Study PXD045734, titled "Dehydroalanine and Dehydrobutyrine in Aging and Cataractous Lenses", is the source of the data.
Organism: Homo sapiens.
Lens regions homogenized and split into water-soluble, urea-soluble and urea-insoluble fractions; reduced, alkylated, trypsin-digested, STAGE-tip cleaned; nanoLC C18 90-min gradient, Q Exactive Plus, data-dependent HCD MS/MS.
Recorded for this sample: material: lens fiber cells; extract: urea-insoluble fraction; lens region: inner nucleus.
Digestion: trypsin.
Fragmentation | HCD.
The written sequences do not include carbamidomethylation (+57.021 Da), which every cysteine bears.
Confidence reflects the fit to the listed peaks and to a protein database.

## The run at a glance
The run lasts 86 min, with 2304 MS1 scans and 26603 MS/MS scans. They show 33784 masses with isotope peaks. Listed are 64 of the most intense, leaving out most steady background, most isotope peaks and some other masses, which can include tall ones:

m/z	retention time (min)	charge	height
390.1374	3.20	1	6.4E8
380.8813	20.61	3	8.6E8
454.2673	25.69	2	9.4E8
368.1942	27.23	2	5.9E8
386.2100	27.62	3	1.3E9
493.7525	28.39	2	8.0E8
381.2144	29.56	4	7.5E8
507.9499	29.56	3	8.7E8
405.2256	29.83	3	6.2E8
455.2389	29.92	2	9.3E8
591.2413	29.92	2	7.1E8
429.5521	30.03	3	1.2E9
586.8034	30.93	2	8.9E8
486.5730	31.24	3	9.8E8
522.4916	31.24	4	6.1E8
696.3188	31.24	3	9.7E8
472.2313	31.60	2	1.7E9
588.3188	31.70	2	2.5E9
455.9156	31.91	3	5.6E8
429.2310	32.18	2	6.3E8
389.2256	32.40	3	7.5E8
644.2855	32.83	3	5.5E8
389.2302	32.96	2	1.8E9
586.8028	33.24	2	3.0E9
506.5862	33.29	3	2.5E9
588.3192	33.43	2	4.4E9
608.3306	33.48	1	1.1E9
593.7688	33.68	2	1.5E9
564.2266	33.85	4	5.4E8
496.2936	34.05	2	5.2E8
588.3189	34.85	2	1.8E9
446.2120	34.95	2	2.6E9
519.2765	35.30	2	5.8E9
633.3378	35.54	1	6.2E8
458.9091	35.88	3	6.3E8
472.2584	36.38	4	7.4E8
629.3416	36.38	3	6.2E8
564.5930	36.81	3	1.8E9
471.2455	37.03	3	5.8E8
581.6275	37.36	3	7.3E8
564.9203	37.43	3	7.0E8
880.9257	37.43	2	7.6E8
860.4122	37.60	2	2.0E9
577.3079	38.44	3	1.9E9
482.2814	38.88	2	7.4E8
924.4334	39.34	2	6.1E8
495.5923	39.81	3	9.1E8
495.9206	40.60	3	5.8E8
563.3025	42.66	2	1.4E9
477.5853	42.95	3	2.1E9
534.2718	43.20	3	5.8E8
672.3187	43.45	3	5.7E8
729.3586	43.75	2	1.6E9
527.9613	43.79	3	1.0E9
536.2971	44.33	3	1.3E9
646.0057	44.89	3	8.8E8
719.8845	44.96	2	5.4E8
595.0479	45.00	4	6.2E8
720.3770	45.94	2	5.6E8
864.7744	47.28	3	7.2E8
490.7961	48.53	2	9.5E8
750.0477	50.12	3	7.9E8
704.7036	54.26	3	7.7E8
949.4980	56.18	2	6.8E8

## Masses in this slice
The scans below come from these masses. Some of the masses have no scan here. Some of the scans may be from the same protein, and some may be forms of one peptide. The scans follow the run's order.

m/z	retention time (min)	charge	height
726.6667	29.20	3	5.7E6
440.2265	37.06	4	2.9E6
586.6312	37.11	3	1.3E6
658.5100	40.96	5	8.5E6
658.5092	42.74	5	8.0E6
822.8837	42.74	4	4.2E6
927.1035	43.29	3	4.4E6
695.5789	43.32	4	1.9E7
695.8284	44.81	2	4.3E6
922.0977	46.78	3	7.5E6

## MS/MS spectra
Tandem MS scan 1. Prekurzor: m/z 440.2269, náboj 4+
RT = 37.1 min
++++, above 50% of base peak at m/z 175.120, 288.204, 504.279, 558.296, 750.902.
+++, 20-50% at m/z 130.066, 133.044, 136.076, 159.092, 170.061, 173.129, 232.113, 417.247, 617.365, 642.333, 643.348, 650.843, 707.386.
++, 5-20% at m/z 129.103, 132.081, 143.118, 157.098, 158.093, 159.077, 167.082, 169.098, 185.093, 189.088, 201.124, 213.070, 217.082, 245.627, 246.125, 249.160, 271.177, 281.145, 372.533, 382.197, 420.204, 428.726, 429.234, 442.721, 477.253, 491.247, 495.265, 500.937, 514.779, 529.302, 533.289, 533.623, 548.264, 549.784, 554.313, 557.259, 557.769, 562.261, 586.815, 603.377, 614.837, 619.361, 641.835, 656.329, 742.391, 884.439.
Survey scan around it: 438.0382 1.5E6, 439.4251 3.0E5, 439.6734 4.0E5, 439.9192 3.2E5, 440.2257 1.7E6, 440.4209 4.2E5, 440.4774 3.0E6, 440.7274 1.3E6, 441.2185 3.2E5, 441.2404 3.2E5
Call: CPSIQDRFHLSEIR 0.99
Source protein: Gamma-crystallin C (CRYGC, P07315)
Assignments: 175.120 (y1) | 288.204 (y2) | 417.247 (y3) | 504.279 (y4) | 617.365 (y5) | 529.302 (y8++) | 586.815 (y9++) | 650.843 (y10++) | 707.386 (y11++) | 750.902 (y12++) | 500.937 (y12+++) | 533.289 (y13+++) | 158.093 (y1-NH3) | 271.177 (y2-NH3) | 641.835 (y10-H2O++) | 642.333 (y10-NH3++) | 742.391 (y12-NH3++) | 562.261 (b9-H2O++) | 133.044 (a1) | 157.098 (internal PS-CO) | 167.082 (internal PS-H2O) | 173.129 (internal SI-CO) | 185.093 (internal PS) | 189.088 (internal SE-CO) | 201.124 (internal SI) | 217.082 (internal SE) | 533.623 (y13+++ M+1)

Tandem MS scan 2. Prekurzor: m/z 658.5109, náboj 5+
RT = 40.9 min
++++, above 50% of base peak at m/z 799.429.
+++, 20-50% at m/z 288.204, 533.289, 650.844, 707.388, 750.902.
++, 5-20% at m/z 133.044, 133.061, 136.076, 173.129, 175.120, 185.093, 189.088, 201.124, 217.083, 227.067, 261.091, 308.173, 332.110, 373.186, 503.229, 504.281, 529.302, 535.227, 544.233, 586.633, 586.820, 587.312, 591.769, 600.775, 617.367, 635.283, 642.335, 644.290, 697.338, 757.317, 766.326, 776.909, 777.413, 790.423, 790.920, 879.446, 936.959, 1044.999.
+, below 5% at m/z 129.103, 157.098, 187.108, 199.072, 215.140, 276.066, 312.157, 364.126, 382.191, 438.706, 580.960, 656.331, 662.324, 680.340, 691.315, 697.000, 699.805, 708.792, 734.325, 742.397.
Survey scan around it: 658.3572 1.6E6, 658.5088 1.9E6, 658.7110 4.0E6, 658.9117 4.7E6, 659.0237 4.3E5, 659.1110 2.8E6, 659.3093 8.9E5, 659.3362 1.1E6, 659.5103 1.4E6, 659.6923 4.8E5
Compared with scan 1, the neutral mass is about 1530.64 Da heavier. The peaks in common include scan 1's y4, y5, y8++, y9++, y10++, y11++, y12++ and y13+++.
Call: EDHKGLMM[+15.9949]ELSEDCPSIQDRFHLSEIR 0.60 or EDHKGLM[+15.9949]MELSEDCPSIQDRFHLSEIR 0.35
Source protein: Gamma-crystallin C (CRYGC, P07315)
Assignments, assuming the first: 175.120 (y1) | 288.204 (y2) | 504.281 (y4) | 617.367 (y5) | 529.302 (y8++) | 586.820 (y9++) | 650.844 (y10++) | 707.388 (y11++) | 750.902 (y12++) | 799.429 (y13++) | 533.289 (y13+++) | 879.446 (y14++) | 586.633 (y14+++) | 936.959 (y15++) | 1044.999 (y17++) | 697.000 (y17+++) | 680.340 (b6) | 544.233 (b9++) | 600.775 (b10++) | 644.290 (b11++) | 766.326 (b13++) | 642.335 (y10-NH3++) | 742.397 (y12-NH3++) | 790.423 (y13-H2O++) | 790.920 (y13-NH3++) | 227.067 (b2-H2O) | 364.126 (b3-H2O) | 662.324 (b6-H2O) | 535.227 (b9-H2O++) | 591.769 (b10-H2O++) | 635.283 (b11-H2O++) | 699.805 (b12-H2O++) | 757.317 (b13-H2O++) | 217.083 (a2) | 157.098 (internal PS-CO) | 173.129 (internal LS-CO) | 185.093 (internal PS) | 201.124 (internal LS) | 276.066 (internal DC) | 332.110 (internal SED) | 133.044 (immonium C(cam)) | 697.338 (y17+++ M+1)

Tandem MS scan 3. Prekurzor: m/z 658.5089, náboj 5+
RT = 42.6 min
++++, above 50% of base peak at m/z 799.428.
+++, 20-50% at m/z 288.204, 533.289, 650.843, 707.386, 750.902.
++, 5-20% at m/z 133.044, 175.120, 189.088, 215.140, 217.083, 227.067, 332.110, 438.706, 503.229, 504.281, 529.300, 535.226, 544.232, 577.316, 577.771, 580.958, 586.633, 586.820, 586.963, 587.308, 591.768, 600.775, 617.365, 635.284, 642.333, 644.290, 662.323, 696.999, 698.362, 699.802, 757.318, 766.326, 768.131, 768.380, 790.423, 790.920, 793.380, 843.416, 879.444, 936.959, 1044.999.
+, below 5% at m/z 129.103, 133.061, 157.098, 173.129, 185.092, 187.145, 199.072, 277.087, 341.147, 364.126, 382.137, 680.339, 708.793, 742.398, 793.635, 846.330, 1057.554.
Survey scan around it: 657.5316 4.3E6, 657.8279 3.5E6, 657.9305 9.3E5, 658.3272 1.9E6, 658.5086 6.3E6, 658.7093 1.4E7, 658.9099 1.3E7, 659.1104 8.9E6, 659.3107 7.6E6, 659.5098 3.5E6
Relative to scan 1, this peptide measures about 1530.63 Da heavier. Recurring here: that scan's y2, y4, y5, y8++, y10++, y11++, y12++ and y13+++.
Call: EDHKGLMM[+15.9949]ELSEDCPSIQDRFHLSEIR 0.70 or EDHKGLM[+15.9949]MELSEDCPSIQDRFHLSEIR 0.30
Source protein: Gamma-crystallin C (CRYGC, P07315)
Assignments, assuming the first: 175.120 (y1) | 288.204 (y2) | 504.281 (y4) | 617.365 (y5) | 529.300 (y8++) | 650.843 (y10++) | 707.386 (y11++) | 750.902 (y12++) | 799.428 (y13++) | 533.289 (y13+++) | 879.444 (y14++) | 586.633 (y14+++) | 936.959 (y15++) | 1044.999 (y17++) | 696.999 (y17+++) | 382.137 (b3) | 680.339 (b6) | 544.232 (b9++) | 600.775 (b10++) | 644.290 (b11++) | 766.326 (b13++) | 642.333 (y10-NH3++) | 790.423 (y13-H2O++) | 790.920 (y13-NH3++) | 227.067 (b2-H2O) | 364.126 (b3-H2O) | 662.323 (b6-H2O) | 535.226 (b9-H2O++) | 591.768 (b10-H2O++) | 635.284 (b11-H2O++) | 699.802 (b12-H2O++) | 757.318 (b13-H2O++) | 217.083 (a2) | 157.098 (internal PS-CO) | 185.092 (internal PS) | 277.087 (internal M[+15.9949]E) | 332.110 (internal SED) | 133.044 (immonium C(cam)) | 586.963 (y14+++ M+1)

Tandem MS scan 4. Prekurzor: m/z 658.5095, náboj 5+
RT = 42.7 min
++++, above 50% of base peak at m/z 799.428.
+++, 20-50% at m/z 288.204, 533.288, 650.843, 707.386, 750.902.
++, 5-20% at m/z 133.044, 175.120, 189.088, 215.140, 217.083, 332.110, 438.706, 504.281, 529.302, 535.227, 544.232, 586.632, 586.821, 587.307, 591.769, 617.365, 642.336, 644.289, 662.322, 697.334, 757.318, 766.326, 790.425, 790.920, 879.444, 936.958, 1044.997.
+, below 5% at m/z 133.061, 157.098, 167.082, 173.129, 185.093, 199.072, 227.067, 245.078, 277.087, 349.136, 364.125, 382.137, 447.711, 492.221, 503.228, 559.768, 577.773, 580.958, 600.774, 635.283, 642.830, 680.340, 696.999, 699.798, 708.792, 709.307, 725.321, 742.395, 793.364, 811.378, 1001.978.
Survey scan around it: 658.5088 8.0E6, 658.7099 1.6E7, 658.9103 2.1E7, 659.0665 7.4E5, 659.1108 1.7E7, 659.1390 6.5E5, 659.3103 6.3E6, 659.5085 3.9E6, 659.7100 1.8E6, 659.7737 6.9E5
Compared with scan 1, the neutral mass is about 1530.63 Da heavier. The peaks in common include that scan's y2, y4, y5, y8++, y10++, y11++, y12++ and y13+++.
Call: EDHKGLMM[+15.9949]ELSEDCPSIQDRFHLSEIR 0.95
Source protein: Gamma-crystallin C (CRYGC, P07315)
Assignments: 175.120 (y1) | 288.204 (y2) | 504.281 (y4) | 617.365 (y5) | 529.302 (y8++) | 650.843 (y10++) | 707.386 (y11++) | 750.902 (y12++) | 799.428 (y13++) | 533.288 (y13+++) | 879.444 (y14++) | 586.632 (y14+++) | 936.958 (y15++) | 1044.997 (y17++) | 696.999 (y17+++) | 245.078 (b2) | 382.137 (b3) | 680.340 (b6) | 811.378 (b7) | 544.232 (b9++) | 600.774 (b10++) | 644.289 (b11++) | 766.326 (b13++) | 642.336 (y10-NH3++) | 742.395 (y12-NH3++) | 790.425 (y13-H2O++) | 790.920 (y13-NH3++) | 227.067 (b2-H2O) | 364.125 (b3-H2O) | 492.221 (b4-H2O) | 662.322 (b6-H2O) | 793.364 (b7-H2O) | 535.227 (b9-H2O++) | 591.769 (b10-H2O++) | 635.283 (b11-H2O++) | 757.318 (b13-H2O++) | 217.083 (a2) | 157.098 (internal PS-CO) | 167.082 (internal PS-H2O) | 185.093 (internal PS) | 277.087 (internal M[+15.9949]E) | 332.110 (internal SED) | 133.044 (immonium C(cam)) | 697.334 (y17+++ M+1)

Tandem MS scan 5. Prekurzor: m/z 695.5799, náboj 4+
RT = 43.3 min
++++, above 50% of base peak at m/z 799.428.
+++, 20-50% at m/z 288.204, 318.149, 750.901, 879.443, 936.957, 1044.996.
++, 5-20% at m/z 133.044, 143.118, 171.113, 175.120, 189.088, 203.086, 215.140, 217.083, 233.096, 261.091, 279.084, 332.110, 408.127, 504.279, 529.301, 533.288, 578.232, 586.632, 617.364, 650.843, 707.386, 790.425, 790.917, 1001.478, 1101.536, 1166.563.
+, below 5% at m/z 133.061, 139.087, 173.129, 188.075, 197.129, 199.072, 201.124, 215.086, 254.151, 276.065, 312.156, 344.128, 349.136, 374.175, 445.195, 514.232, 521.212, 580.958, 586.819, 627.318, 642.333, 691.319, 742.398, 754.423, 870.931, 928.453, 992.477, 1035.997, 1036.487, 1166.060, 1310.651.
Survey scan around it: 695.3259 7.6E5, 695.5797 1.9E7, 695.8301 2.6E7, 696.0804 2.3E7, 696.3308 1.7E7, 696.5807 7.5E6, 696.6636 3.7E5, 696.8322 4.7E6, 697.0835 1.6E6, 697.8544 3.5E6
Against scan 4, the neutral mass is about 509.22 Da lighter. Shared peaks include that scan's y11++, y12++, y13++, y13+++, y14++, y14+++, y15++ and y17++. Shifted by that mass: that scan's b6 to 171.113 (b2 here).
Call: GLM[+15.9949]MELSEDCPSIQDRFHLSEIR 0.95 or GLMM[+15.9949]ELSEDCPSIQDRFHLSEIR 0.05
Source protein: Gamma-crystallin C (CRYGC, P07315)
Assignments, assuming the first: 175.120 (y1) | 288.204 (y2) | 504.279 (y4) | 617.364 (y5) | 754.423 (y6) | 529.301 (y8++) | 586.819 (y9++) | 650.843 (y10++) | 707.386 (y11++) | 750.901 (y12++) | 799.428 (y13++) | 533.288 (y13+++) | 879.443 (y14++) | 586.632 (y14+++) | 936.957 (y15++) | 1001.478 (y16++) | 1044.996 (y17++) | 1101.536 (y18++) | 1166.060 (y19++) | 171.113 (b2) | 318.149 (b3) | 578.232 (b5) | 691.319 (b6) | 642.333 (y10-NH3++) | 790.425 (y13-H2O++) | 790.917 (y13-NH3++) | 870.931 (y14-NH3++) | 928.453 (y15-NH3++) | 992.477 (y16-H2O++) | 1035.997 (y17-H2O++) | 1036.487 (y17-NH3++) | 254.151 (b3-CH4SO) | 514.232 (b5-CH4SO) | 627.318 (b6-CH4SO) | 143.118 (a2) | 173.129 (internal LS-CO) | 189.088 (internal SE-CO) | 199.072 (internal SE-H2O) | 201.124 (internal LS) | 217.083 (internal SE) | 233.096 (internal ME-CO) | 261.091 (internal ME) | 276.065 (internal DC) | 279.084 (internal M[+15.9949]M) | 332.110 (internal SED) | 374.175 (internal MEL) | 408.127 (internal M[+15.9949]ME) | 445.195 (internal LSED) | 521.212 (internal LM[+15.9949]ME) | 133.044 (immonium C(cam)) | 1166.563 (y19++ M+1)

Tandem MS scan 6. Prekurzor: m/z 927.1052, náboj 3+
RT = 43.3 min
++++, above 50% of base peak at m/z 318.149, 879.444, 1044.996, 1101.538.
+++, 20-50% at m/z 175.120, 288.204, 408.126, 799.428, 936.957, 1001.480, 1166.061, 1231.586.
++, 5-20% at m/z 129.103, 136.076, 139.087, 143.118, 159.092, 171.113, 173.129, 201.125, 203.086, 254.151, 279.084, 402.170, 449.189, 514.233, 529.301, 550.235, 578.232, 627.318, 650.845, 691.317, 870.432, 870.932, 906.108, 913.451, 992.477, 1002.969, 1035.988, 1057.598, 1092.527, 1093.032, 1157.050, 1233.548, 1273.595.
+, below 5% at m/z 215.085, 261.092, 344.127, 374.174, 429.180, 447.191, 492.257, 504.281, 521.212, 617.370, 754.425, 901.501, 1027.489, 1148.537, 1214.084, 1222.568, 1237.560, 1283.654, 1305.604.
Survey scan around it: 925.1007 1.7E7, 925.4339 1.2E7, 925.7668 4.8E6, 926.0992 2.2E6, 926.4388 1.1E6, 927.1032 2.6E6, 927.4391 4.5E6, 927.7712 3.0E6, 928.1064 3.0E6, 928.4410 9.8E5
The same neutral mass as scan 5, at another charge and at about the same time. The peaks in common include scan 5's y10++, y13++, y14++, y15++, y16++, y17++, y18++ and y19++.
Call: GLM[+15.9949]MELSEDCPSIQDRFHLSEIR 0.99
Source protein: Gamma-crystallin C (CRYGC, P07315)
Assignments: 175.120 (y1) | 288.204 (y2) | 504.281 (y4) | 617.370 (y5) | 754.425 (y6) | 901.501 (y7) | 1057.598 (y8) | 529.301 (y8++) | 650.845 (y10++) | 799.428 (y13++) | 879.444 (y14++) | 936.957 (y15++) | 1001.480 (y16++) | 1044.996 (y17++) | 1101.538 (y18++) | 1166.061 (y19++) | 1231.586 (y20++) | 171.113 (b2) | 318.149 (b3) | 449.189 (b4) | 578.232 (b5) | 691.317 (b6) | 1283.654 (y10-NH3) | 870.432 (y14-H2O++) | 870.932 (y14-NH3++) | 992.477 (y16-H2O++) | 1035.988 (y17-H2O++) | 1092.527 (y18-H2O++) | 1093.032 (y18-NH3++) | 1157.050 (y19-H2O++) | 1222.568 (y20-H2O++) | 254.151 (b3-CH4SO) | 514.233 (b5-CH4SO) | 627.318 (b6-CH4SO) | 143.118 (a2) | 550.235 (a5) | 173.129 (internal LS-CO) | 201.125 (internal LS) | 261.092 (internal ME) | 279.084 (internal M[+15.9949]M) | 374.174 (internal MEL) | 408.126 (internal M[+15.9949]ME) | 521.212 (internal LM[+15.9949]ME)

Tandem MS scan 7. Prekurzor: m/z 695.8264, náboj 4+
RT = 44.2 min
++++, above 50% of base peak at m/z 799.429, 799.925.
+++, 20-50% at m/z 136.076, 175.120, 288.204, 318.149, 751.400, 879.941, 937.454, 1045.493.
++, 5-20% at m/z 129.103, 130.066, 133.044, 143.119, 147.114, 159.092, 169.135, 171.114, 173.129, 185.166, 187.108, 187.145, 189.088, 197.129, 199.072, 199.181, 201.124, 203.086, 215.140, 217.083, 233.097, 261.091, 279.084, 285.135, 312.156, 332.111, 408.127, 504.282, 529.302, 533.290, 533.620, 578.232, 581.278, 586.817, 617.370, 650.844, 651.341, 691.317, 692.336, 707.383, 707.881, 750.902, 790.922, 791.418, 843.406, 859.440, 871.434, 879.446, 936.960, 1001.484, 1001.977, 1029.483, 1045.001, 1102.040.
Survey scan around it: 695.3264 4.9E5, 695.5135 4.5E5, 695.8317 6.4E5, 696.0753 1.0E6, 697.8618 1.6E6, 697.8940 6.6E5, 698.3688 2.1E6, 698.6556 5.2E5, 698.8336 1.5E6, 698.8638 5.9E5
Against scan 6, the neutral mass is about 0.98 Da heavier. Recurring here: scan 6's b3, b5, b6, y1, y2, y4, y5 and y8++. Moved by the same mass, divided by the ion's charge: scan 6's y10++ to 651.341, y13++ to 799.925, y14++ to 879.941, y15++ to 937.454, y16++ to 1001.977.
Call: GLM[+15.9949]MELSEDCPSIQ[+0.9840]DRFHLSEIR 0.85 or GLMM[+15.9949]ELSEDCPSIQ[+0.9840]DRFHLSEIR 0.15
Source protein: Gamma-crystallin C (CRYGC, P07315)
Assignments, assuming the first: 175.120 (y1) | 288.204 (y2) | 504.282 (y4) | 617.370 (y5) | 529.302 (y8++) | 586.817 (y9++) | 651.341 (y10++) | 707.881 (y11++) | 751.400 (y12++) | 799.925 (y13++) | 533.620 (y13+++) | 879.941 (y14++) | 937.454 (y15++) | 1001.977 (y16++) | 1045.493 (y17++) | 1102.040 (y18++) | 171.114 (b2) | 318.149 (b3) | 578.232 (b5) | 691.317 (b6) | 790.922 (y13-H2O++) | 791.418 (y13-NH3++) | 871.434 (y14-NH3++) | 143.119 (a2) | 173.129 (internal LS-CO) | 189.088 (internal SE-CO) | 199.072 (internal SE-H2O) | 201.124 (internal LS) | 217.083 (internal SE) | 233.097 (internal ME-CO) | 261.091 (internal ME) | 279.084 (internal M[+15.9949]M) | 285.135 (internal FH) | 332.111 (internal SED) | 408.127 (internal M[+15.9949]ME) | 133.044 (immonium C(cam))

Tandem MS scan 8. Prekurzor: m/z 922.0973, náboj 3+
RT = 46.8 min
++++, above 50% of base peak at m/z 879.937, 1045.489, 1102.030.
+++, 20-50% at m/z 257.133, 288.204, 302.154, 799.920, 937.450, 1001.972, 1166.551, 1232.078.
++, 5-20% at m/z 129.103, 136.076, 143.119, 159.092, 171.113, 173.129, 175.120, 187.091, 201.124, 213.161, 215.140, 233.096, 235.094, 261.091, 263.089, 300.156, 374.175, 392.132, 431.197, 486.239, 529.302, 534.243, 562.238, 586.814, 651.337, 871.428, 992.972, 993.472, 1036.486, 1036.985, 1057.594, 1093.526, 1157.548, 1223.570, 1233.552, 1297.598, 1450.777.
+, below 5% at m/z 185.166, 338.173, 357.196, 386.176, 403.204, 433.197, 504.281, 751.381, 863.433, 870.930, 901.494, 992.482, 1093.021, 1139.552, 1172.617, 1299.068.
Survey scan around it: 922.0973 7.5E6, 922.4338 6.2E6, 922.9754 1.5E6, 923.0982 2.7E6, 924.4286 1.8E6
Relative to scan 7, the neutral mass is about 16.01 Da lighter. Shared peaks include that scan's y9++, y10++, y13++, y14++, y15++, y16++, y17++ and y18++. Shifted by that mass: scan 7's b5 to 562.238.
Call: GLMMELSEDCPSIQ[+0.9840]DRFHLSEIR 0.99
Source protein: Gamma-crystallin C (CRYGC, P07315)
Assignments: 175.120 (y1) | 288.204 (y2) | 504.281 (y4) | 901.494 (y7) | 1057.594 (y8) | 529.302 (y8++) | 1172.617 (y9) | 586.814 (y9++) | 651.337 (y10++) | 799.920 (y13++) | 879.937 (y14++) | 937.450 (y15++) | 1001.972 (y16++) | 1045.489 (y17++) | 1102.030 (y18++) | 1166.551 (y19++) | 1232.078 (y20++) | 1297.598 (y21++) | 171.113 (b2) | 302.154 (b3) | 433.197 (b4) | 562.238 (b5) | 870.930 (y14-H2O++) | 871.428 (y14-NH3++) | 992.972 (y16-H2O++) | 1036.486 (y17-H2O++) | 1093.021 (y18-H2O++) | 1093.526 (y18-NH3++) | 1157.548 (y19-H2O++) | 1223.570 (y20-NH3++) | 143.119 (a2) | 534.243 (a5) | 173.129 (internal LS-CO) | 201.124 (internal LS) | 233.096 (internal ME-CO) | 235.094 (internal MM-CO) | 261.091 (internal ME) | 263.089 (internal MM) | 374.175 (internal MEL) | 392.132 (internal MME) | 993.472 (y16-H2O++ M+1) | 1036.985 (y17-H2O++ M+1)

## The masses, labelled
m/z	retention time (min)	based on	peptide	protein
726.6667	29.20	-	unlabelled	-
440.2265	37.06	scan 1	CPSIQDRFHLSEIR	CRYGC
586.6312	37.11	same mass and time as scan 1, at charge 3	CPSIQDRFHLSEIR	CRYGC
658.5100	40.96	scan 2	EDHKGLMM[+15.9949]ELSEDCPSIQDRFHLSEIR (site uncertain)	CRYGC
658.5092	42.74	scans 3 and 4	EDHKGLMM[+15.9949]ELSEDCPSIQDRFHLSEIR	CRYGC
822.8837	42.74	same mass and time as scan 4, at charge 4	EDHKGLMM[+15.9949]ELSEDCPSIQDRFHLSEIR	CRYGC
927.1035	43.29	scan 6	GLM[+15.9949]MELSEDCPSIQDRFHLSEIR	CRYGC
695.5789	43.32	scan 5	GLM[+15.9949]MELSEDCPSIQDRFHLSEIR (site uncertain)	CRYGC
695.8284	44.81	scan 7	GLM[+15.9949]MELSEDCPSIQ[+0.9840]DRFHLSEIR (site uncertain)	CRYGC
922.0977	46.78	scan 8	GLMMELSEDCPSIQ[+0.9840]DRFHLSEIR	CRYGC

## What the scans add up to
- Scans 1, 2, 3, 4, 5, 6, 7 and 8: 3 peptides of Gamma-crystallin C (CRYGC, P07315). These scans cover residues 96-122 of its 174 residues.